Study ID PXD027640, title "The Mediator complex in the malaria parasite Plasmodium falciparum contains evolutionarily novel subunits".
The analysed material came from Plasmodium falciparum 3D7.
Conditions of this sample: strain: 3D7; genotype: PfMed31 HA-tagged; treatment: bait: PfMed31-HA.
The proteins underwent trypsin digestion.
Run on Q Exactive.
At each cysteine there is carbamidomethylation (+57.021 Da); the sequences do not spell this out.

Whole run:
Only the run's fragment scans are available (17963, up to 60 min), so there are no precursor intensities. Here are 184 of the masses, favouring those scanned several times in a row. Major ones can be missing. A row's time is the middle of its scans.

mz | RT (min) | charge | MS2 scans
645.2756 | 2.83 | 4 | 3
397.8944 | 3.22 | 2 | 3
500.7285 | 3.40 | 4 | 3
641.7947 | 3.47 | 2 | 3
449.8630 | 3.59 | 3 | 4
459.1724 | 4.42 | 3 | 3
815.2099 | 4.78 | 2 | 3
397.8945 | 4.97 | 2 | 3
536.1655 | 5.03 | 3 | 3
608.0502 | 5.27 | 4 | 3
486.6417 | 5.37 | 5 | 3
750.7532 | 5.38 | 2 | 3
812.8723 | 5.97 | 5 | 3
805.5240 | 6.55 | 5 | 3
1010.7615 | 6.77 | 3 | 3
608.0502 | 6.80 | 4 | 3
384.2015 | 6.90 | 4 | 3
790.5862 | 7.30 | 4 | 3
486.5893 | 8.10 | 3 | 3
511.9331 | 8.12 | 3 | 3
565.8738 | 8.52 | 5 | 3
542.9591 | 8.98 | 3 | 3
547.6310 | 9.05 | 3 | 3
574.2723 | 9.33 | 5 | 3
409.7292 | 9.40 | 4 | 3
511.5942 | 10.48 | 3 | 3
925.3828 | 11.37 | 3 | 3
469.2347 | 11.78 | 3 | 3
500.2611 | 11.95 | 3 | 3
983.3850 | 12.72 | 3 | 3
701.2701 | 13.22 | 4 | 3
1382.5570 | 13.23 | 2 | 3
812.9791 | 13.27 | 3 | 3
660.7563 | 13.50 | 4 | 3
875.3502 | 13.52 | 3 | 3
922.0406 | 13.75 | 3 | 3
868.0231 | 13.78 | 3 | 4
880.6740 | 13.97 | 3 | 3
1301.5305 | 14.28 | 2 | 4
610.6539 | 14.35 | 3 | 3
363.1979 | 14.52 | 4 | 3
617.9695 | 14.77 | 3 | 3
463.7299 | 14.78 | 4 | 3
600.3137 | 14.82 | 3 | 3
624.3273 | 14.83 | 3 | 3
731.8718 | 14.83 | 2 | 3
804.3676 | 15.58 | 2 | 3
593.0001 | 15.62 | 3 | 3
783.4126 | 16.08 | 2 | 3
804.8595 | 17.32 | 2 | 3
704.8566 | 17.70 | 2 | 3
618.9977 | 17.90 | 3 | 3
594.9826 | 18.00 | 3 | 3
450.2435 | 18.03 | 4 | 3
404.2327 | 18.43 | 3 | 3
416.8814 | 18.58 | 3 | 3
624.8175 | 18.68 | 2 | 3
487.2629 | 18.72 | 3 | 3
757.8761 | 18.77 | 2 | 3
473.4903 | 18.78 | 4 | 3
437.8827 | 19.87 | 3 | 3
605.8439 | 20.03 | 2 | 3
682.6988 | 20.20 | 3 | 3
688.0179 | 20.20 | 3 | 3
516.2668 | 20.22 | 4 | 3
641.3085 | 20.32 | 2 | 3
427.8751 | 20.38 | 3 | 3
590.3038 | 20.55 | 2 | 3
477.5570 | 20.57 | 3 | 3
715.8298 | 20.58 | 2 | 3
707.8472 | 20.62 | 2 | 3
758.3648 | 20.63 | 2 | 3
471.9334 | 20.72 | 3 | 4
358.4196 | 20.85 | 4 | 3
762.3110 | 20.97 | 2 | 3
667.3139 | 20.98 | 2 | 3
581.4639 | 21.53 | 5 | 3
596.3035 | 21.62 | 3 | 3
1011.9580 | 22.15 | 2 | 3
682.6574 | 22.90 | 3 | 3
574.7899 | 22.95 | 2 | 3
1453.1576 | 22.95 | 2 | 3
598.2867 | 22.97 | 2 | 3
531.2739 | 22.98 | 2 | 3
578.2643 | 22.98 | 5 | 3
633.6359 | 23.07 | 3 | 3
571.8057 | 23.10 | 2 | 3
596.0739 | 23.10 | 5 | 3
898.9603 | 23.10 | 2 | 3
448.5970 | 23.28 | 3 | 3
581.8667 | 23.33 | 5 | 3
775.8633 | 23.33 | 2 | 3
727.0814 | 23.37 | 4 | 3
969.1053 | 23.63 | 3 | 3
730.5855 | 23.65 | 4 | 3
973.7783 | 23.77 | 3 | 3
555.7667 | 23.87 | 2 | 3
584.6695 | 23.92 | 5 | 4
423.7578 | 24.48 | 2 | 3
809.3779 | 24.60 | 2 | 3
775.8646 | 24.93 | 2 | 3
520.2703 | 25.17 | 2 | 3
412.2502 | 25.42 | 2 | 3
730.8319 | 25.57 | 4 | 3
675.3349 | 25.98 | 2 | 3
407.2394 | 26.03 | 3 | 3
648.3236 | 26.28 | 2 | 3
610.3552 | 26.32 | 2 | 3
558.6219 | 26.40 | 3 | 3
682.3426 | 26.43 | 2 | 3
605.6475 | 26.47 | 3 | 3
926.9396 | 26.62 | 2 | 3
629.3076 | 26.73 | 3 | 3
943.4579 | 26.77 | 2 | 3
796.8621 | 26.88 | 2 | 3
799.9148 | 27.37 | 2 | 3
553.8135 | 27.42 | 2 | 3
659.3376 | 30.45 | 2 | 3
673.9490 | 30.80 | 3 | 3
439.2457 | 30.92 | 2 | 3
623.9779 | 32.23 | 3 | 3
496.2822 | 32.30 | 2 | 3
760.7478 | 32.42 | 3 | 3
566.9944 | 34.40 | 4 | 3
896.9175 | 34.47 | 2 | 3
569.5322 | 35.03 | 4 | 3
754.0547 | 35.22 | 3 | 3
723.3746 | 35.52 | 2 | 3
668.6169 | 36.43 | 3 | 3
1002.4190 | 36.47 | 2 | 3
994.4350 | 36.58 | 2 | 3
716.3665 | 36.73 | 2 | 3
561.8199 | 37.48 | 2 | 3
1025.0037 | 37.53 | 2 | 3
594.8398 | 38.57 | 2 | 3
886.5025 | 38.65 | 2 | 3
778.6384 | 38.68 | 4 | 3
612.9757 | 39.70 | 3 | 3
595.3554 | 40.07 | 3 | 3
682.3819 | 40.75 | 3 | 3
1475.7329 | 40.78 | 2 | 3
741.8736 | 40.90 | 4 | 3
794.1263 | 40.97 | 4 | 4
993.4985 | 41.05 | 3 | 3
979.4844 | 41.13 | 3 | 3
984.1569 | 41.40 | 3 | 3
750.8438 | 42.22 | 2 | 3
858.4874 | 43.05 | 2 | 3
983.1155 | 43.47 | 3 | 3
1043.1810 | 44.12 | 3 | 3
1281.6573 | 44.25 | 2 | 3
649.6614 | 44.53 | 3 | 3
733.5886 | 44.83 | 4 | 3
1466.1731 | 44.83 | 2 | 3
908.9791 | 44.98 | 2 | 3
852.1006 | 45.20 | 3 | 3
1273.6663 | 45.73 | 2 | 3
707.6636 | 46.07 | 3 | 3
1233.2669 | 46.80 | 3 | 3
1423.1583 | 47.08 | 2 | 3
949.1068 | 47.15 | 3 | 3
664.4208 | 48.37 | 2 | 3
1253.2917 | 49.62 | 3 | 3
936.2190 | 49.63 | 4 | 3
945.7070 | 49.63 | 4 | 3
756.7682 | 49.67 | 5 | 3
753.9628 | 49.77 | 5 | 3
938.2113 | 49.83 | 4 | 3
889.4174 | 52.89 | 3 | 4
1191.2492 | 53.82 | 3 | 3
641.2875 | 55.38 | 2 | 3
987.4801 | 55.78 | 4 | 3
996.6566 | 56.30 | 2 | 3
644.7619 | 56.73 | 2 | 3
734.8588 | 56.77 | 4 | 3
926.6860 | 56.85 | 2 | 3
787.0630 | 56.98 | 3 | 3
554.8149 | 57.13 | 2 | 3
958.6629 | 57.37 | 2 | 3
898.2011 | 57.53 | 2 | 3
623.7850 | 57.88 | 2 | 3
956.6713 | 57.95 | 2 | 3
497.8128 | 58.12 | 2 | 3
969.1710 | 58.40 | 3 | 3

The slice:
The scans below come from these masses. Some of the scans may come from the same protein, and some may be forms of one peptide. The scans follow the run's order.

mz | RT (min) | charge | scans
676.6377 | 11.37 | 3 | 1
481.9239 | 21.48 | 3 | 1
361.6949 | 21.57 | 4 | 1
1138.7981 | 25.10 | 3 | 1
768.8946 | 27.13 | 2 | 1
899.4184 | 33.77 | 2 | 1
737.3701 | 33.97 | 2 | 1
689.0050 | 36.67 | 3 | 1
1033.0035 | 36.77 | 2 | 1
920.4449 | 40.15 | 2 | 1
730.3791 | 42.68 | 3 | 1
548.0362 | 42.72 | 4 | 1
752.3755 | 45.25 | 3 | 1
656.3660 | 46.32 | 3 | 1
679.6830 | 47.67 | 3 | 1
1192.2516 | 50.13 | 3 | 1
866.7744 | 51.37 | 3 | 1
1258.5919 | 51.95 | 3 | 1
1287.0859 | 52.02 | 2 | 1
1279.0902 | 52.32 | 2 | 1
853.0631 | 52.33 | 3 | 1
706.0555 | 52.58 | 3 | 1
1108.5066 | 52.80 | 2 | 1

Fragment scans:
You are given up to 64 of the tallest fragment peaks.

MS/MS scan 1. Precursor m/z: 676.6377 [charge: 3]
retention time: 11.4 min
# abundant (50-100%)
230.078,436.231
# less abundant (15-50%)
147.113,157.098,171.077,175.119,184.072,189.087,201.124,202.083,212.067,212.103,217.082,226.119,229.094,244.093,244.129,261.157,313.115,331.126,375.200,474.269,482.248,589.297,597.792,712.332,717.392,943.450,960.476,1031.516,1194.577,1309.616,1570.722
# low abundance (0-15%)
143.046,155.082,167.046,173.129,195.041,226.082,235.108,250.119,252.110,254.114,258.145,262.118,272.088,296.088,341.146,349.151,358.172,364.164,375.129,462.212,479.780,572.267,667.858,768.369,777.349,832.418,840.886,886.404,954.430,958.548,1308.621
Top hit: NDTQFNNYAQDKDVNNK
Match probability: 0.99
Marked peaks: 147.11 y1 | 261.16 y2 | 375.20 y3 | 474.27 y4 | 589.30 y5 | 717.39 y6 | 832.42 y7 | 960.48 y8 | 1031.52 y9 | 1194.58 y10 | 597.79 y10++ | 1308.62 y11 | 230.08 b2 | 331.13 b3 | 244.13 y2-NH3 | 358.17 y3-NH3 | 572.27 y5-NH3 | 943.45 y8-NH3 | 840.89 y14-NH3++ | 212.07 b2-H2O | 313.12 b3-H2O | 202.08 a2 | 189.09 DT-CO internal | 217.08 DT internal | 229.09 NN internal | 235.11 YA internal | 244.09 QD internal | 262.12 FN internal | 349.15 NYA internal

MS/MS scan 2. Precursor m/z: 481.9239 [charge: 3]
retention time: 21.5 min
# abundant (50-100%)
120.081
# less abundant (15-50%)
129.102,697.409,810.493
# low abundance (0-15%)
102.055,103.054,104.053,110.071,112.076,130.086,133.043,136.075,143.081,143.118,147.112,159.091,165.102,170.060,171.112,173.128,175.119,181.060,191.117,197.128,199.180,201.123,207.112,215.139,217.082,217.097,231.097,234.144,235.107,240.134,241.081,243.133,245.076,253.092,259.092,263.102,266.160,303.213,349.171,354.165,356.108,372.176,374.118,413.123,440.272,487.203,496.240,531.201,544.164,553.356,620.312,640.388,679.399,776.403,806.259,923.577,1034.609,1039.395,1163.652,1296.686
Top hit: FDEELLGSLHKR
Match probability: 0.99
Marked peaks: 175.12 y1 | 303.21 y2 | 440.27 y3 | 553.36 y4 | 640.39 y5 | 697.41 y6 | 810.49 y7 | 923.58 y8 | 1296.69 y11 | 263.10 b2 | 679.40 y6-H2O | 1034.61 y9-H2O | 1163.65 y10-H2O | 235.11 a2 | 143.12 LG-CO internal | 171.11 LG internal | 173.13 SL-CO internal | 201.12 SL internal | 215.14 EL-CO internal | 217.08 DE-CO internal | 231.10 EE-CO internal | 241.08 EE-H2O internal | 243.13 EL internal | 245.08 DE internal | 259.09 EE internal | 266.16 HK internal | 354.17 EEL-H2O internal | 356.11 DEE-H2O internal | 372.18 EEL internal | 374.12 DEE internal | 487.20 DEEL internal | 102.06 imm E | 110.07 imm H | 120.08 imm F

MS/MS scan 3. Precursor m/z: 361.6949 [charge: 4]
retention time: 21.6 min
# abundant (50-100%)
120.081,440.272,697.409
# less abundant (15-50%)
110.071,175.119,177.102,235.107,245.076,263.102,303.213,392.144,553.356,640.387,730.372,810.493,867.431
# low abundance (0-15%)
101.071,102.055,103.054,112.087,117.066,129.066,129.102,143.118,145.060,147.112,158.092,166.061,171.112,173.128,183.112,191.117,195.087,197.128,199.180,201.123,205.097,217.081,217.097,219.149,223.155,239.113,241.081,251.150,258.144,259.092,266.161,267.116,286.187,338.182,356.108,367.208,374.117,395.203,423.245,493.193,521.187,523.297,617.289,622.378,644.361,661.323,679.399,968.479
The same neutral mass as scan 2, at another charge and at about the same time. The peaks in common include scan 2's b2, y1, y2, y3, y4, y5, y6 and y7.
Top hit: FDEELLGSLHKR
Match probability: 0.99
Marked peaks: 175.12 y1 | 303.21 y2 | 440.27 y3 | 553.36 y4 | 640.39 y5 | 697.41 y6 | 810.49 y7 | 263.10 b2 | 392.14 b3 | 521.19 b4 | 158.09 y1-NH3 | 286.19 y2-NH3 | 423.25 y3-NH3 | 622.38 y5-H2O | 679.40 y6-H2O | 235.11 a2 | 493.19 a4 | 117.07 GS-CO internal | 143.12 LG-CO internal | 145.06 GS internal | 171.11 LG internal | 173.13 SL-CO internal | 183.11 SL-H2O internal | 201.12 SL internal | 217.08 DE-CO internal | 223.16 LH-CO internal | 241.08 EE-H2O internal | 245.08 DE internal | 251.15 LH internal | 258.14 LGS internal | 259.09 EE internal | 266.16 HK internal | 338.18 SLH internal | 356.11 DEE-H2O internal | 374.12 DEE internal | 395.20 GSLH internal | 102.06 imm E | 110.07 imm H | 112.09 imm R-NH3 | 120.08 imm F

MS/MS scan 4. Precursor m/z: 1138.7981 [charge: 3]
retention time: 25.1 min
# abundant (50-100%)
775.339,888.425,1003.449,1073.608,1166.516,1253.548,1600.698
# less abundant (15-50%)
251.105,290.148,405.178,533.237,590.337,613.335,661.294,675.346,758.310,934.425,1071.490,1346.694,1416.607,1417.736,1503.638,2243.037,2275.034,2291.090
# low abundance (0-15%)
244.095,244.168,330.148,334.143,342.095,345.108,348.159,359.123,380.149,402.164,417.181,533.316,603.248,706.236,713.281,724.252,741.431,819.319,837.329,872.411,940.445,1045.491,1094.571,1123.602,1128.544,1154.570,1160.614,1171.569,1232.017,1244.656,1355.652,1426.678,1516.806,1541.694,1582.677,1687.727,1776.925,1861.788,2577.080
Top hit: SYEDDNINDNEKDSSSPSYSYDINQQDDR picked at isotope +1
Match probability: 0.98
Marked peaks: 290.15 y2 | 405.18 y3 | 533.24 y4 | 661.29 y5 | 775.34 y6 | 888.43 y7 | 1003.45 y8 | 1166.52 y9 | 1253.55 y10 | 1416.61 y11 | 1503.64 y12 | 1600.70 y13 | 1687.73 y14 | 1861.79 y16 | 1232.02 y21++ | 2577.08 y22 | 251.11 b2 | 380.15 b3 | 724.25 b6 | 837.33 b7 | 758.31 y6-NH3 | 1582.68 y13-H2O | 706.24 b6-H2O | 819.32 b7-H2O | 244.10 NE internal | 330.15 PSY-H2O internal | 345.11 DDN internal | 348.16 PSY internal | 359.12 DNE internal | 713.28 PSYSYD internal

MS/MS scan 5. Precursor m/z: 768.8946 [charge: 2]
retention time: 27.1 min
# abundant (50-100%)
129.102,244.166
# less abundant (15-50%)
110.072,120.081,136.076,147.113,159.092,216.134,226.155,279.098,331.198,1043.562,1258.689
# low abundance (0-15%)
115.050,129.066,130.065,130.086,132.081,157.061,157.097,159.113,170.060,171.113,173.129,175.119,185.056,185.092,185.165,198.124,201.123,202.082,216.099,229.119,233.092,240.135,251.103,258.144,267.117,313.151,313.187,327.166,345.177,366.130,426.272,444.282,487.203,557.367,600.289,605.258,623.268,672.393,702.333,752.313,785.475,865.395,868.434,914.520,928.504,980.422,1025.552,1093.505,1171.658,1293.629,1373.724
Top hit: YDSKEELDILSPK
Match probability: 0.99
Marked peaks: 147.11 y1 | 244.17 y2 | 331.20 y3 | 444.28 y4 | 557.37 y5 | 672.39 y6 | 785.48 y7 | 914.52 y8 | 1043.56 y9 | 1171.66 y10 | 1258.69 y11 | 1373.72 y12 | 279.10 b2 | 366.13 b3 | 623.27 b5 | 752.31 b6 | 865.40 b7 | 980.42 b8 | 1093.51 b9 | 1293.63 b11 | 129.10 y1-H2O | 130.09 y1-NH3 | 226.16 y2-H2O | 313.19 y3-H2O | 426.27 y4-H2O | 1025.55 y9-H2O | 605.26 b5-H2O | 251.10 a2 | 157.10 SP-CO internal | 173.13 LS-CO internal | 185.09 SP internal | 198.12 SK-H2O internal | 201.12 LS internal | 216.13 SK internal | 229.12 LD internal | 240.14 KE-H2O internal | 258.14 KE internal | 327.17 SKE-H2O internal | 345.18 SKE internal | 487.20 EELD internal | 136.08 imm Y

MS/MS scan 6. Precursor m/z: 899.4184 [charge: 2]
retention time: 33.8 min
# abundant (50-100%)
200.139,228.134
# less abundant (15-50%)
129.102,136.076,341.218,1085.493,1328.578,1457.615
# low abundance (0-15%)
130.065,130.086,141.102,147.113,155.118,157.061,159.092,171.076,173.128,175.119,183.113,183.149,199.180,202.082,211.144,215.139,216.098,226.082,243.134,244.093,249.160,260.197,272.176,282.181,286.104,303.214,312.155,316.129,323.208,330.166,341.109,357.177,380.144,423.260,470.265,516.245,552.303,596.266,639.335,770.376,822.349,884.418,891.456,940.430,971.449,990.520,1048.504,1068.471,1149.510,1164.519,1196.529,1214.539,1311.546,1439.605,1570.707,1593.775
Top hit: NILENENSNMSEYIK
Match probability: 0.99
Marked peaks: 147.11 y1 | 260.20 y2 | 423.26 y3 | 552.30 y4 | 639.34 y5 | 770.38 y6 | 884.42 y7 | 971.45 y8 | 1085.49 y9 | 1214.54 y10 | 1328.58 y11 | 1457.62 y12 | 1570.71 y13 | 228.13 b2 | 341.22 b3 | 470.27 b4 | 129.10 y1-H2O | 130.09 y1-NH3 | 1068.47 y9-NH3 | 1196.53 y10-H2O | 1311.55 y11-NH3 | 1439.61 y12-H2O | 323.21 b3-H2O | 200.14 a2 | 202.08 NS internal | 215.14 LE-CO internal | 216.10 EN-CO internal | 226.08 EN-H2O internal | 243.13 LE internal | 244.09 EN internal | 357.18 LEN internal | 380.14 SEY internal | 136.08 imm Y

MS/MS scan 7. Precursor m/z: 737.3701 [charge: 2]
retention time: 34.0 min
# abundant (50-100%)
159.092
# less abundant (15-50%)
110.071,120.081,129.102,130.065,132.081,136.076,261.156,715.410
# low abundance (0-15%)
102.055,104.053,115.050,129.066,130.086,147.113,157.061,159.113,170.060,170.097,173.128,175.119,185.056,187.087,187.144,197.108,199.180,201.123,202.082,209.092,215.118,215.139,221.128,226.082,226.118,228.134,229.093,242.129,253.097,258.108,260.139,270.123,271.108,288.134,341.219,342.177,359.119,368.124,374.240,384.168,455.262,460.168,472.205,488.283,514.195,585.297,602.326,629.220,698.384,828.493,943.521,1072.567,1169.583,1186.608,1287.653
Top hit: WTNEDILNNINK
Match probability: 0.99
Marked peaks: 147.11 y1 | 261.16 y2 | 374.24 y3 | 488.28 y4 | 602.33 y5 | 715.41 y6 | 828.49 y7 | 943.52 y8 | 1072.57 y9 | 1186.61 y10 | 1287.65 y11 | 288.13 b2 | 129.10 y1-H2O | 130.09 y1-NH3 | 585.30 y5-NH3 | 698.38 y6-NH3 | 1169.58 y10-NH3 | 270.12 b2-H2O | 384.17 b3-H2O | 514.20 b4-NH3 | 629.22 b5-NH3 | 260.14 a2 | 228.13 LN internal | 229.09 NN internal | 341.22 ILN internal | 342.18 LNN internal | 359.12 NED internal | 455.26 ILNN internal | 460.17 TNED internal | 472.21 NEDI internal | 102.06 imm E | 159.09 imm W

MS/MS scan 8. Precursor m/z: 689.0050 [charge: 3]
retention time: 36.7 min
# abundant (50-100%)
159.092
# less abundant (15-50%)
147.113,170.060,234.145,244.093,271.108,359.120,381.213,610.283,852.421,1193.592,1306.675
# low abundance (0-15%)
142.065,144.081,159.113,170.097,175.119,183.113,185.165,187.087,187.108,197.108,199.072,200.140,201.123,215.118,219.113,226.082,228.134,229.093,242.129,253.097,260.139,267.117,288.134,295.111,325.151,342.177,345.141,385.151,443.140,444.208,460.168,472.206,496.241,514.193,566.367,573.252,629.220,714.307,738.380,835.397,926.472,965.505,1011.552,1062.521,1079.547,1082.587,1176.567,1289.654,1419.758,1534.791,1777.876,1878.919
Relative to scan 7, this peptide measures about 591.27 Da heavier. Shared peaks include that scan's b2 and y1. Moved by the same mass: that scan's y2 to 852.42 (y7 here), y3 to 965.51 (y8 here), y4 to 1079.55 (y9 here), y5 to 1193.59 (y10 here), y6 to 1306.68 (y11 here).
Top hit: WTNEDILNNINKNDFSK
Match probability: 0.99
Marked peaks: 147.11 y1 | 234.15 y2 | 381.21 y3 | 496.24 y4 | 610.28 y5 | 738.38 y6 | 852.42 y7 | 965.51 y8 | 1079.55 y9 | 1193.59 y10 | 1306.68 y11 | 1419.76 y12 | 1534.79 y13 | 1777.88 y15 | 1878.92 y16 | 288.13 b2 | 835.40 y7-NH3 | 1062.52 y9-NH3 | 1176.57 y10-NH3 | 1289.65 y11-NH3 | 385.15 b3-NH3 | 514.19 b4-NH3 | 629.22 b5-NH3 | 260.14 a2 | 200.14 LN-CO internal | 226.08 NE-H2O internal | 228.13 LN internal | 229.09 NN internal | 244.09 NE internal | 342.18 LNN internal | 345.14 TNE internal | 359.12 NED internal | 460.17 TNED internal | 472.21 NEDI internal | 159.09 imm W

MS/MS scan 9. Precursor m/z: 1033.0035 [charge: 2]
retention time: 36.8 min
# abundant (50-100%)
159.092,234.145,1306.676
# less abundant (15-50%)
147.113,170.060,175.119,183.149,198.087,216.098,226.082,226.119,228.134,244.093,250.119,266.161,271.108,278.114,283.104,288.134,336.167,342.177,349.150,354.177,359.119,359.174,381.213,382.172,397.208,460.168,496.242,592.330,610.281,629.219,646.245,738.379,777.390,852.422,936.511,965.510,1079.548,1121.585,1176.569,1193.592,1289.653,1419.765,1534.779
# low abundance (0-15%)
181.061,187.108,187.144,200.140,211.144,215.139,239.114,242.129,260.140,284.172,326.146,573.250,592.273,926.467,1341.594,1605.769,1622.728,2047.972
The same neutral mass as scan 8, in a different charge state and at about the same time. The peaks in common include scan 8's y6, y7, y8, y9, y10, y11, y12 and y13.
Top hit: WTNEDILNNINKNDFSK
Match probability: 0.99
Marked peaks: 147.11 y1 | 234.15 y2 | 381.21 y3 | 496.24 y4 | 610.28 y5 | 738.38 y6 | 852.42 y7 | 965.51 y8 | 1079.55 y9 | 1193.59 y10 | 1306.68 y11 | 1419.77 y12 | 1534.78 y13 | 288.13 b2 | 646.25 b5 | 592.27 y5-H2O | 1176.57 y10-NH3 | 1289.65 y11-NH3 | 629.22 b5-NH3 | 260.14 a2 | 198.09 TN-H2O internal | 200.14 LN-CO internal | 216.10 TN internal | 226.08 NE-H2O internal | 228.13 LN internal | 244.09 NE internal | 342.18 LNN internal | 359.12 NED internal | 460.17 TNED internal | 159.09 imm W

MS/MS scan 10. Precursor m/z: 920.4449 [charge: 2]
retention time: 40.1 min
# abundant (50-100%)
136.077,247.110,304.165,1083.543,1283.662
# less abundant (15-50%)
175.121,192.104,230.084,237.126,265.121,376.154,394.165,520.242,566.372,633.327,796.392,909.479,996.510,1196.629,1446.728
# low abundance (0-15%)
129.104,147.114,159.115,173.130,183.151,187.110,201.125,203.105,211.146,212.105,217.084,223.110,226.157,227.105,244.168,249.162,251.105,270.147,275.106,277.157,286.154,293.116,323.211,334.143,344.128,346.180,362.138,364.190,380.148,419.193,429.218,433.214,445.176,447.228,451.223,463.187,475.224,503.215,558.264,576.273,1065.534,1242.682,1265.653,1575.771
Top hit: YTEYSLSSLYITDER
Match probability: 0.90
Marked peaks: 175.12 y1 | 304.17 y2 | 419.19 y3 | 520.24 y4 | 633.33 y5 | 796.39 y6 | 909.48 y7 | 996.51 y8 | 1083.54 y9 | 1196.63 y10 | 1283.66 y11 | 1446.73 y12 | 1575.77 y13 | 265.12 b2 | 394.17 b3 | 286.15 y2-H2O | 503.22 y4-NH3 | 1065.53 y9-H2O | 1265.65 y11-H2O | 247.11 b2-H2O | 376.15 b3-H2O | 237.13 a2 | 173.13 SL-CO internal | 201.13 SL internal | 217.08 TD internal | 223.11 YS-CO internal | 249.16 LY-CO internal | 251.11 YS internal | 275.11 EY-H2O internal | 277.16 LY internal | 293.12 EY internal | 346.18 YSL-H2O internal | 362.14 EYS-H2O internal | 364.19 YSL internal | 380.15 EYS internal | 451.22 YSLS internal | 136.08 imm Y

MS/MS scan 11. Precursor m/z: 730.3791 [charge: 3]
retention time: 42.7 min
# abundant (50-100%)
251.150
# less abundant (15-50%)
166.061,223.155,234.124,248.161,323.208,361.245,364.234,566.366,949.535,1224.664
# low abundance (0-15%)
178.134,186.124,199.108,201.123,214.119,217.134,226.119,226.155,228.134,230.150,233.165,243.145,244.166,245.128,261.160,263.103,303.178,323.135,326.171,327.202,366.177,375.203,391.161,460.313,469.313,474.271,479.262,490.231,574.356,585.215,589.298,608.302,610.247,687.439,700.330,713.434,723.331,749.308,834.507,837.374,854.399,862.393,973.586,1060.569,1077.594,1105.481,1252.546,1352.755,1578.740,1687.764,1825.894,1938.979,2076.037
Top hit: IHIDEDNKFQDFLNVITK
Match probability: 0.99
Marked peaks: 248.16 y2 | 361.25 y3 | 460.31 y4 | 574.36 y5 | 687.44 y6 | 834.51 y7 | 949.54 y8 | 1077.59 y9 | 1224.66 y10 | 1352.76 y11 | 1825.89 y15 | 1938.98 y16 | 2076.04 y17 | 251.15 b2 | 364.23 b3 | 479.26 b4 | 608.30 b5 | 723.33 b6 | 837.37 b7 | 230.15 y2-H2O | 1060.57 y9-NH3 | 223.16 a2 | 186.12 NV-CO internal | 214.12 NV internal | 228.13 LN internal | 233.17 FL-CO internal | 243.15 NK internal | 261.16 FL internal | 263.10 DF internal | 327.20 LNV internal | 366.18 HID internal | 375.20 FLN internal | 391.16 FQD internal | 474.27 FLNV internal | 490.23 DFLN internal
Likely interfering peptide: DCGCKPCICTVPEVSSVFIFPPKPK/4 at m/z 731.35, with 244.17 y2 | 469.31 y4 | 566.37 y5 | 713.43 y6 | 973.59 y8

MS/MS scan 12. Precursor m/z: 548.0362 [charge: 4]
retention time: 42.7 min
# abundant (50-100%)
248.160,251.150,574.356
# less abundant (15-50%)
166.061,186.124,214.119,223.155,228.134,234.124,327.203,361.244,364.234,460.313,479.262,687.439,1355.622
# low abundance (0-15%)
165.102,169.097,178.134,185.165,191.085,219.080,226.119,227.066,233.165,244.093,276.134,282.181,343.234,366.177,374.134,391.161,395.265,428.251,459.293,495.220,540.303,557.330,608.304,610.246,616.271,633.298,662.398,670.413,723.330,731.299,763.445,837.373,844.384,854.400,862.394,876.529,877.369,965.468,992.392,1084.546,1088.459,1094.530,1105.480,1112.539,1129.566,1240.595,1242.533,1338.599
The same neutral mass as scan 11, at another charge and at about the same time. Shared peaks include that scan's b5, b6, b7, y2, y3, y4, y5 and y6.
Top hit: IHIDEDNKFQDFLNVITK
Match probability: 0.99
Marked peaks: 248.16 y2 | 361.24 y3 | 460.31 y4 | 574.36 y5 | 687.44 y6 | 251.15 b2 | 364.23 b3 | 479.26 b4 | 608.30 b5 | 723.33 b6 | 837.37 b7 | 965.47 b8 | 1112.54 b9 | 1240.60 b10 | 1355.62 b11 | 343.23 y3-H2O | 557.33 y5-NH3 | 670.41 y6-NH3 | 1094.53 b9-H2O | 1338.60 b11-NH3 | 223.16 a2 | 1084.55 a9 | 186.12 NV-CO internal | 214.12 NV internal | 228.13 LN internal | 244.09 QD internal | 276.13 FQ internal | 327.20 LNV internal | 366.18 HID internal | 391.16 FQD internal | 428.25 NVIT internal | 495.22 HIDE internal

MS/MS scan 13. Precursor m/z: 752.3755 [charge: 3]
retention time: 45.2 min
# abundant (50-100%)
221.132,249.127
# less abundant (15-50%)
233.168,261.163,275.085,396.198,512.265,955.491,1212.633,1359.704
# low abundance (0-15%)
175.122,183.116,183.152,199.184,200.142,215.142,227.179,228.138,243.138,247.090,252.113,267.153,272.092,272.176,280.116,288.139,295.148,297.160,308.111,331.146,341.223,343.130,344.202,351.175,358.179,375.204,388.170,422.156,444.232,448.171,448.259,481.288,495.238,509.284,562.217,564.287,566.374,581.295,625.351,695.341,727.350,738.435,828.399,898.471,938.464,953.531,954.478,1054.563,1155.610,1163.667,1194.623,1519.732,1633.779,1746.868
Top hit: TFFLINCFGTVGCILHNNK
Match probability: 0.99
Marked peaks: 375.20 y3 | 512.27 y4 | 625.35 y5 | 738.44 y6 | 898.47 y7 | 955.49 y8 | 1054.56 y9 | 1155.61 y10 | 1212.63 y11 | 1359.70 y12 | 1519.73 y13 | 1633.78 y14 | 1746.87 y15 | 249.13 b2 | 396.20 b3 | 509.28 b4 | 358.18 y3-NH3 | 495.24 y4-NH3 | 938.46 y8-NH3 | 1194.62 y11-H2O | 221.13 a2 | 481.29 a4 | 199.18 LI-CO internal | 200.14 IN-CO internal | 227.18 LI internal | 228.14 IN internal | 233.17 FL-CO internal | 247.09 NC-CO internal | 252.11 HN internal | 261.16 FL internal | 267.15 FF-CO internal | 275.09 NC internal | 280.12 CF-CO internal | 295.15 FF internal | 308.11 CF internal | 331.15 GCI internal | 341.22 LIN internal | 388.17 INC internal | 422.16 NCF internal | 444.23 GCIL internal

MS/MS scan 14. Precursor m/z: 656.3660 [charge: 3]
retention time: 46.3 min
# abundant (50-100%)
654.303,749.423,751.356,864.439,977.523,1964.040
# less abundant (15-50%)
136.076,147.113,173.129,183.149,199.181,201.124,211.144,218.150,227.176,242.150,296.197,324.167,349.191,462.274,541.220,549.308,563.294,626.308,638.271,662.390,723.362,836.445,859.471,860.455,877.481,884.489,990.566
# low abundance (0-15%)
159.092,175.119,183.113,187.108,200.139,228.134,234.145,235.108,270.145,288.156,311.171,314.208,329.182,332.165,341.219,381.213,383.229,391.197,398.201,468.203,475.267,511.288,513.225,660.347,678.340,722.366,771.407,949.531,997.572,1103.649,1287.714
Top hit: SVHGCIPLILQSLSLMAK
Match probability: 0.99
Marked peaks: 147.11 y1 | 218.15 y2 | 349.19 y3 | 462.27 y4 | 549.31 y5 | 662.39 y6 | 749.42 y7 | 877.48 y8 | 990.57 y9 | 1103.65 y10 | 187.11 b2 | 324.17 b3 | 541.22 b5 | 654.30 b6 | 751.36 b7 | 864.44 b8 | 977.52 b9 | 200.14 y2-H2O | 201.12 y2-NH3 | 332.17 y3-NH3 | 859.47 y8-H2O | 860.46 y8-NH3 | 513.23 a5 | 626.31 a6 | 723.36 a7 | 836.45 a8 | 949.53 a9 | 183.15 IP-CO internal | 199.18 LI-CO internal | 211.14 IP internal | 227.18 LI internal | 242.15 LQ internal | 270.15 SLS-H2O internal | 288.16 SLS internal | 296.20 LSL-H2O internal | 311.17 LQS-H2O internal | 314.21 LSL internal | 329.18 LQS internal | 468.20 HGCI internal

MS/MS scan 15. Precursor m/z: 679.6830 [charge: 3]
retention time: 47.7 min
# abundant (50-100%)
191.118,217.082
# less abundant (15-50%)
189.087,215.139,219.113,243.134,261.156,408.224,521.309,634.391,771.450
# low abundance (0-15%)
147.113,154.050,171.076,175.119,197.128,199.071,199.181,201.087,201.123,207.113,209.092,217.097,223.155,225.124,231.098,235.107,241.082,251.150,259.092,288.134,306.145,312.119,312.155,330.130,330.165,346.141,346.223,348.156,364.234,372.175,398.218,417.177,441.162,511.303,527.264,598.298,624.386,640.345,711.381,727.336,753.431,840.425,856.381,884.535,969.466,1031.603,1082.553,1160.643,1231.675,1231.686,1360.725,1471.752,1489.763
Top hit: AFSELEEAEFIHILFNK
Match probability: 0.99
Marked peaks: 147.11 y1 | 261.16 y2 | 408.22 y3 | 521.31 y4 | 634.39 y5 | 771.45 y6 | 884.54 y7 | 1031.60 y8 | 1160.64 y9 | 1231.69 y10 | 1360.73 y11 | 1489.76 y12 | 219.11 b2 | 306.15 b3 | 1471.75 y12-H2O | 288.13 b3-H2O | 417.18 b4-H2O | 191.12 a2 | 189.09 SE-CO internal | 199.07 SE-H2O internal | 201.09 EA internal | 207.11 FS-CO internal | 215.14 EL-CO internal | 217.08 SE internal | 217.10 FS-H2O internal | 223.16 IH-CO internal | 225.12 EL-H2O internal | 231.10 EE-CO internal | 235.11 FS internal | 241.08 EE-H2O internal | 243.13 EL internal | 251.15 IH internal | 259.09 EE internal | 312.12 EEA-H2O internal | 312.16 SEL-H2O internal | 330.13 EEA internal | 330.17 SEL internal | 348.16 AEF internal | 364.23 IHI internal | 372.18 ELE internal | 398.22 FIH internal | 511.30 FIHI internal | 527.26 EFIH internal

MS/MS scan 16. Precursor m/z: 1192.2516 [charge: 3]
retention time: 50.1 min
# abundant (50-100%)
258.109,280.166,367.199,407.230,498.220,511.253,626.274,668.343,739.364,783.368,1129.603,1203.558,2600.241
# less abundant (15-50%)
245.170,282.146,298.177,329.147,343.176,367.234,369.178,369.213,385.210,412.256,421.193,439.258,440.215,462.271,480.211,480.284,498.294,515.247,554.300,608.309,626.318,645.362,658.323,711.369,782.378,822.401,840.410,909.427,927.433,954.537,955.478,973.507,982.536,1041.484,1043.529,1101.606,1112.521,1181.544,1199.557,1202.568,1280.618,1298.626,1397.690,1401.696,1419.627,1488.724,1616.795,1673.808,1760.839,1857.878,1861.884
Top hit: none found

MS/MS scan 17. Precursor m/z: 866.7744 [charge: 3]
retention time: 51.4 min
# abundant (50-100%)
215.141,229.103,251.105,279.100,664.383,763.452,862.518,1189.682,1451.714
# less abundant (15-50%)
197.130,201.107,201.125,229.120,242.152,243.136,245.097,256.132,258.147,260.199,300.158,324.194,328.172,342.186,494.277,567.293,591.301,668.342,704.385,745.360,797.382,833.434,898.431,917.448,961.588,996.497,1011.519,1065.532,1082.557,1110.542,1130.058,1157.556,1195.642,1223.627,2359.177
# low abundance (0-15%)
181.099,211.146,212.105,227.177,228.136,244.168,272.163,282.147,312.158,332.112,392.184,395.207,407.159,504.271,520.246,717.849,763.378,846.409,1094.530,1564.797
Top hit: DYIQATATAVLPMLNYELSDEIK
Match probability: 0.99
Marked peaks: 260.20 y2 | 504.27 y4 | 591.30 y5 | 704.39 y6 | 833.43 y7 | 996.50 y8 | 1110.54 y9 | 1223.63 y10 | 1451.71 y12 | 1564.80 y13 | 279.10 b2 | 392.18 b3 | 520.25 b4 | 717.85 y12-NH3++ | 745.36 b7-H2O | 846.41 b8-H2O | 917.45 b9-H2O | 251.11 a2 | 272.16 TAV internal | 332.11 SDE internal | 342.19 LPM internal | 407.16 NYE internal
Likely interfering peptide: SAVETAESIQASLIIALTETGYTAR/3 at m/z 865.79, with 258.15 b3 | 567.29 y5 | 668.34 y6 | 797.38 y7 | 898.43 y8 | 1011.52 y9 | 1082.56 y10 | 1195.64 y11

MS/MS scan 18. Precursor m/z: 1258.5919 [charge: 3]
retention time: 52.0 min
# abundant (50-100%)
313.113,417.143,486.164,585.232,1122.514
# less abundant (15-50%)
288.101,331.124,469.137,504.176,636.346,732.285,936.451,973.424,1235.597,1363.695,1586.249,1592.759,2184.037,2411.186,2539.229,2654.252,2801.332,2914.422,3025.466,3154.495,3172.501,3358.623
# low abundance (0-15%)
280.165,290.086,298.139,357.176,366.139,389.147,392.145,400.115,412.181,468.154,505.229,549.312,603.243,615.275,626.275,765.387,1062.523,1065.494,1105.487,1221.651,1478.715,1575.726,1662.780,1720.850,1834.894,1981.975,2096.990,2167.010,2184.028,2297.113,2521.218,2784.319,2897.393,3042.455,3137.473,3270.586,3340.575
Top hit: (ac)-MNESVEQLFDELISDFNKNDKIGEGNESFNIR
Match probability: 0.99
Marked peaks: 549.31 y4 | 636.35 y5 | 765.39 y6 | 936.45 y8 | 1065.49 y9 | 1122.51 y10 | 1235.60 y11 | 1363.70 y12 | 1478.72 y13 | 1592.76 y14 | 1720.85 y15 | 1834.89 y16 | 1981.98 y17 | 2096.99 y18 | 2184.03 y19 | 2297.11 y20 | 2539.23 y22 | 2654.25 y23 | 2801.33 y24 | 2914.42 y25 | 3042.46 y26 | 1586.25 y27++ | 3270.59 y28 | 288.10 b2 | 417.14 b3 | 504.18 b4 | 603.24 b5 | 732.29 b6 | 973.42 b8 | 1105.49 y10-NH3 | 1575.73 y14-NH3 | 2167.01 y19-NH3 | 2521.22 y22-H2O | 2784.32 y24-NH3 | 2897.39 y25-NH3 | 3025.47 y26-NH3 | 3154.50 y27-NH3 | 3340.58 y29-NH3 | 400.12 b3-NH3 | 486.16 b4-H2O | 585.23 b5-H2O | 389.15 a3 | 313.11 NES-H2O internal | 331.12 NES internal | 357.18 VEQ internal | 392.15 FDE internal | 505.23 LFDE internal

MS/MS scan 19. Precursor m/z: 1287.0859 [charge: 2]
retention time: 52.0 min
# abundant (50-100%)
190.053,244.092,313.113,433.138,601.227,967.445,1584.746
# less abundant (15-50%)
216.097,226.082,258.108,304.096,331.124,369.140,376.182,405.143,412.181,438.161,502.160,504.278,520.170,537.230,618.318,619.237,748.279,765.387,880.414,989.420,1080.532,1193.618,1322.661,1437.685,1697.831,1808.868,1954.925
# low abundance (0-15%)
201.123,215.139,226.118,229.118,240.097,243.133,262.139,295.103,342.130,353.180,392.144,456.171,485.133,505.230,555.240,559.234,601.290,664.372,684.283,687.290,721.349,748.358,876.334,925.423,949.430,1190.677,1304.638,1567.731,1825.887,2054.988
Top hit: (ac)-M(ox)NESVEQLFDELISDFNKNDK
Match probability: 0.99
Marked peaks: 262.14 y2 | 376.18 y3 | 504.28 y4 | 618.32 y5 | 765.39 y6 | 880.41 y7 | 967.45 y8 | 1080.53 y9 | 1193.62 y10 | 1322.66 y11 | 1437.69 y12 | 1584.75 y13 | 1697.83 y14 | 1825.89 y15 | 1954.93 y16 | 190.05 b1 | 304.10 b2 | 433.14 b3 | 520.17 b4 | 619.24 b5 | 748.28 b6 | 876.33 b7 | 989.42 b8 | 601.29 y5-NH3 | 748.36 y6-NH3 | 949.43 y8-H2O | 1304.64 y11-H2O | 1567.73 y13-NH3 | 1808.87 y15-NH3 | 240.10 b2-CH4SO | 369.14 b3-CH4SO | 456.17 b4-CH4SO | 502.16 b4-H2O | 555.24 b5-CH4SO | 601.23 b5-H2O | 684.28 b6-CH4SO | 925.42 b8-CH4SO | 405.14 a3 | 201.12 IS internal | 215.14 EL-CO internal | 216.10 NE-CO internal | 226.08 NE-H2O internal | 229.12 VE internal | 243.13 EL internal | 244.09 NE internal | 258.11 EQ internal | 313.11 NES-H2O internal | 331.12 NES internal | 392.14 FDE internal | 505.23 LFDE internal

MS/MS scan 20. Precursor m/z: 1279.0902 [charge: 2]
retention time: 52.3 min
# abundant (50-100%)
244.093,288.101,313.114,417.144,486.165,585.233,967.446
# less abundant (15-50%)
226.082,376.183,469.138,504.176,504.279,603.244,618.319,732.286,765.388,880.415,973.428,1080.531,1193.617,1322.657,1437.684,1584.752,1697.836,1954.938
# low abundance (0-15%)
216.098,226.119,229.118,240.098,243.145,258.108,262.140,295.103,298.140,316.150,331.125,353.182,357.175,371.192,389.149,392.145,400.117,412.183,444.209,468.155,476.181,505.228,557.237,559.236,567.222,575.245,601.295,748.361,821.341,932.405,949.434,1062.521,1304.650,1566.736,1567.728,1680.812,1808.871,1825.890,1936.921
Compared with scan 19, the neutral mass is about 15.99 Da lighter. Recurring here: that scan's y9, y10, y11, y12, y13, y14, y15 and y16. Moved by the same mass: that scan's b2 to 288.10, b3 to 417.14, b4 to 504.18, b5 to 603.24, b6 to 732.29.
Top hit: (ac)-MNESVEQLFDELISDFNKNDK
Match probability: 0.99
Marked peaks: 262.14 y2 | 376.18 y3 | 504.28 y4 | 618.32 y5 | 765.39 y6 | 880.42 y7 | 967.45 y8 | 1080.53 y9 | 1193.62 y10 | 1322.66 y11 | 1437.68 y12 | 1584.75 y13 | 1697.84 y14 | 1825.89 y15 | 1954.94 y16 | 288.10 b2 | 417.14 b3 | 504.18 b4 | 603.24 b5 | 732.29 b6 | 973.43 b8 | 601.30 y5-NH3 | 748.36 y6-NH3 | 949.43 y8-H2O | 1062.52 y9-H2O | 1304.65 y11-H2O | 1566.74 y13-H2O | 1567.73 y13-NH3 | 1680.81 y14-NH3 | 1808.87 y15-NH3 | 1936.92 y16-H2O | 400.12 b3-NH3 | 486.17 b4-H2O | 585.23 b5-H2O | 389.15 a3 | 476.18 a4 | 575.25 a5 | 216.10 NE-CO internal | 226.08 NE-H2O internal | 229.12 VE internal | 240.10 EQ-H2O internal | 243.15 NK internal | 244.09 NE internal | 258.11 EQ internal | 298.14 ESV-H2O internal | 313.11 NES-H2O internal | 316.15 ESV internal | 331.13 NES internal | 353.18 EQL-H2O internal | 357.18 VEQ internal | 371.19 EQL internal | 392.15 FDE internal | 444.21 SVEQ internal | 505.23 LFDE internal

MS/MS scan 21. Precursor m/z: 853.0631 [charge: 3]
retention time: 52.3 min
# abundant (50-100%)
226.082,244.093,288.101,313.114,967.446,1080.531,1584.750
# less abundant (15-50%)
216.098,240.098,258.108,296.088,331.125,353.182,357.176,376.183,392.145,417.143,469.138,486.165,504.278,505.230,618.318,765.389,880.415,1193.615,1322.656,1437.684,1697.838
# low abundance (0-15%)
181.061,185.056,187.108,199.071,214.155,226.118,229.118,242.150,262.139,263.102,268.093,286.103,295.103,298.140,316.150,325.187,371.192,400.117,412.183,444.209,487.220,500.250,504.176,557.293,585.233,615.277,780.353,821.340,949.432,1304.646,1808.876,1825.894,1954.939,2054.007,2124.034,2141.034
The same neutral mass as scan 20, at another charge and at about the same time. Shared peaks include that scan's y9, y10, y11, y12, y13, y14, y15 and y16.
Top hit: (ac)-MNESVEQLFDELISDFNKNDK
Match probability: 0.99
Marked peaks: 262.14 y2 | 376.18 y3 | 504.28 y4 | 618.32 y5 | 765.39 y6 | 880.42 y7 | 967.45 y8 | 1080.53 y9 | 1193.62 y10 | 1322.66 y11 | 1437.68 y12 | 1584.75 y13 | 1697.84 y14 | 1825.89 y15 | 1954.94 y16 | 2054.01 y17 | 2141.03 y18 | 288.10 b2 | 417.14 b3 | 504.18 b4 | 949.43 y8-H2O | 1304.65 y11-H2O | 1808.88 y15-NH3 | 400.12 b3-NH3 | 486.17 b4-H2O | 585.23 b5-H2O | 187.11 SV internal | 214.16 QL-CO internal | 216.10 NE-CO internal | 226.08 NE-H2O internal | 229.12 VE internal | 240.10 EQ-H2O internal | 242.15 QL internal | 244.09 NE internal | 258.11 EQ internal | 263.10 FD internal | 298.14 ESV-H2O internal | 313.11 NES-H2O internal | 316.15 ESV internal | 331.13 NES internal | 353.18 EQL-H2O internal | 357.18 VEQ internal | 371.19 EQL internal | 392.15 FDE internal | 444.21 SVEQ internal | 505.23 LFDE internal

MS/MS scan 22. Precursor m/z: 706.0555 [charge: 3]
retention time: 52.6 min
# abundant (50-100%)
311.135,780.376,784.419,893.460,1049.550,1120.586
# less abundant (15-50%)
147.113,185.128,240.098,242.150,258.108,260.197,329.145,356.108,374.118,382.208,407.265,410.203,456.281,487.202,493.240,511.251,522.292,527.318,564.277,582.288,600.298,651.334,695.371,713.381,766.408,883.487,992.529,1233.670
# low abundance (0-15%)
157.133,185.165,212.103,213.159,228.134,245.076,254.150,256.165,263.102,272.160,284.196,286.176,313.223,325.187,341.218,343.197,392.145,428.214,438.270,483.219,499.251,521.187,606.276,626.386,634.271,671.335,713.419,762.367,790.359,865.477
Top hit: EQAVTAIAVIAGVIEEDFLK
Match probability: 0.99
Marked peaks: 147.11 y1 | 260.20 y2 | 407.27 y3 | 522.29 y4 | 651.33 y5 | 780.38 y6 | 893.46 y7 | 992.53 y8 | 1049.55 y9 | 1120.59 y10 | 1233.67 y11 | 258.11 b2 | 329.15 b3 | 428.21 b4 | 600.30 b6 | 713.38 b7 | 784.42 b8 | 883.49 b9 | 762.37 y6-H2O | 240.10 b2-H2O | 311.14 b3-H2O | 410.20 b4-H2O | 511.25 b5-H2O | 582.29 b6-H2O | 695.37 b7-H2O | 766.41 b8-H2O | 865.48 b9-H2O | 157.13 AI-CO internal | 185.13 AI internal | 185.17 VI-CO internal | 213.16 VI internal | 228.13 AGV internal | 242.15 IAG internal | 245.08 ED internal | 254.15 AVT-H2O internal | 256.17 AIA internal | 263.10 DF internal | 272.16 AVT internal | 284.20 IAV internal | 286.18 TAI internal | 341.22 VIAG internal | 343.20 AVTA internal | 356.11 EED-H2O internal | 374.12 EED internal | 392.15 EDF internal | 487.20 IEED internal | 521.19 EEDF internal

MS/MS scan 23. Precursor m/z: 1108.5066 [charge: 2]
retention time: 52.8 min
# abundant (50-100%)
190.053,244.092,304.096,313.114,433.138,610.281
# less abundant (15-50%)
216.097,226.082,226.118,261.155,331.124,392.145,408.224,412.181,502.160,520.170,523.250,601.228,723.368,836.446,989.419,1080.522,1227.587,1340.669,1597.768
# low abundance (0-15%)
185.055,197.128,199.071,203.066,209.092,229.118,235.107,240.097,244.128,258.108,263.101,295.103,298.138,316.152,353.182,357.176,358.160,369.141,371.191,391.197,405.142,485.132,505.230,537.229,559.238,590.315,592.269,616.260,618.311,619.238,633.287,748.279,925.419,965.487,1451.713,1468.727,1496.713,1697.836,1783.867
Relative to scan 19, the neutral mass is about 357.16 Da lighter. The peaks in common include scan 19's b1, b2, b3, b4, b5, b6 and b8. Shifted by that mass: scan 19's y5 to 261.16 (y2 here), y6 to 408.22 (y3 here), y7 to 523.25 (y4 here), y8 to 610.28 (y5 here), y9 to 723.37 (y6 here).
Top hit: (ac)-M(ox)NESVEQLFDELISDFNK
Match probability: 0.99
Marked peaks: 261.16 y2 | 408.22 y3 | 523.25 y4 | 610.28 y5 | 723.37 y6 | 836.45 y7 | 965.49 y8 | 1080.52 y9 | 1227.59 y10 | 1340.67 y11 | 1468.73 y12 | 1597.77 y13 | 1783.87 y15 | 190.05 b1 | 304.10 b2 | 433.14 b3 | 520.17 b4 | 619.24 b5 | 748.28 b6 | 989.42 b8 | 244.13 y2-NH3 | 391.20 y3-NH3 | 592.27 y5-H2O | 1451.71 y12-NH3 | 240.10 b2-CH4SO | 369.14 b3-CH4SO | 502.16 b4-H2O | 601.23 b5-H2O | 925.42 b8-CH4SO | 405.14 a3 | 185.06 SD-H2O internal | 203.07 SD internal | 216.10 NE-CO internal | 226.08 NE-H2O internal | 229.12 VE internal | 235.11 FD-CO internal | 244.09 NE internal | 258.11 EQ internal | 263.10 FD internal | 298.14 ESV-H2O internal | 313.11 NES-H2O internal | 316.15 ESV internal | 331.12 NES internal | 353.18 EQL-H2O internal | 357.18 VEQ internal | 358.16 DEL internal | 371.19 EQL internal | 392.15 FDE internal | 505.23 LFDE internal

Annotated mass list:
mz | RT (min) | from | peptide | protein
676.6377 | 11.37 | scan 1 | NDTQFNNYAQDKDVNNK | Uncharacterized protein (Q8IKD9)
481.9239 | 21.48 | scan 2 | FDEELLGSLHKR | Uncharacterized protein (Q8IKD9)
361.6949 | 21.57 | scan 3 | FDEELLGSLHKR | Uncharacterized protein (Q8IKD9)
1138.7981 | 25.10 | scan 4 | SYEDDNINDNEKDSSSPSYSYDINQQDDR picked at isotope +1 | Uncharacterized protein (Q8IKD9)
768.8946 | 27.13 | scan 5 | YDSKEELDILSPK | Mediator of RNA polymerase II transcription subunit 18, putative (Q8I5S3)
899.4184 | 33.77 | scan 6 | NILENENSNMSEYIK | Uncharacterized protein (Q8IKD9)
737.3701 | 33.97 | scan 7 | WTNEDILNNINK | Mediator of RNA polymerase II transcription subunit 18, putative (Q8I5S3)
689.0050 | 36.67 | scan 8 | WTNEDILNNINKNDFSK | Mediator of RNA polymerase II transcription subunit 18, putative (Q8I5S3)
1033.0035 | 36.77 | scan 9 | WTNEDILNNINKNDFSK | Mediator of RNA polymerase II transcription subunit 18, putative (Q8I5S3)
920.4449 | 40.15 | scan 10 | YTEYSLSSLYITDER | Mediator of RNA polymerase II transcription subunit 18, putative (Q8I5S3)
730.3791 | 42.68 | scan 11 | IHIDEDNKFQDFLNVITK | Mediator of RNA polymerase II transcription subunit 18, putative (Q8I5S3)
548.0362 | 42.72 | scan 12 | IHIDEDNKFQDFLNVITK | Mediator of RNA polymerase II transcription subunit 18, putative (Q8I5S3)
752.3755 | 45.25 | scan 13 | TFFLINCFGTVGCILHNNK | Uncharacterized protein (Q8IKD9)
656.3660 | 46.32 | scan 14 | SVHGCIPLILQSLSLMAK | Karyopherin beta (Q8I3M5)
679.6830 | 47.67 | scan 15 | AFSELEEAEFIHILFNK | Karyopherin beta (Q8I3M5)
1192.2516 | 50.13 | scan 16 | unlabelled | -
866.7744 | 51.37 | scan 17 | DYIQATATAVLPMLNYELSDEIK | Karyopherin beta (Q8I3M5)
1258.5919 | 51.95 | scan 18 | (ac)-MNESVEQLFDELISDFNKNDKIGEGNESFNIR | Mediator of RNA polymerase II transcription subunit 18, putative (Q8I5S3)
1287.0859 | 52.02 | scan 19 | (ac)-M(ox)NESVEQLFDELISDFNKNDK | Mediator of RNA polymerase II transcription subunit 18, putative (Q8I5S3)
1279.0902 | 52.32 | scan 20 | (ac)-MNESVEQLFDELISDFNKNDK | Mediator of RNA polymerase II transcription subunit 18, putative (Q8I5S3)
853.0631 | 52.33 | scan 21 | (ac)-MNESVEQLFDELISDFNKNDK | Mediator of RNA polymerase II transcription subunit 18, putative (Q8I5S3)
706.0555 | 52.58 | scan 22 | EQAVTAIAVIAGVIEEDFLK | Karyopherin beta (Q8I3M5)
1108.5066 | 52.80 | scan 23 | (ac)-M(ox)NESVEQLFDELISDFNK | Mediator of RNA polymerase II transcription subunit 18, putative (Q8I5S3)

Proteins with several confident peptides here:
- Scans 1, 2, 3, 4, 6 and 13: 5 peptides of Uncharacterized protein (PF3D7_1469800, Q8IKD9). These scans cover residues 61-79, 97-111, 116-144, 151-167 and 202-213 of its 215 residues.
- Scans 5, 7, 8, 9, 10, 11, 12, 18, 19, 20, 21 and 23: 8 peptides of Mediator of RNA polymerase II transcription subunit 18, putative (PF3D7_1213200, Q8I5S3). These scans cover residues 1-32, 39-88 and 105-117 of its 278 residues.
- Scans 14, 15, 17 and 22: 4 peptides of Karyopherin beta (PF3D7_0524000, Q8I3M5). These scans cover residues 224-241, 377-393, 534-553 and 711-733 of its 1123 residues.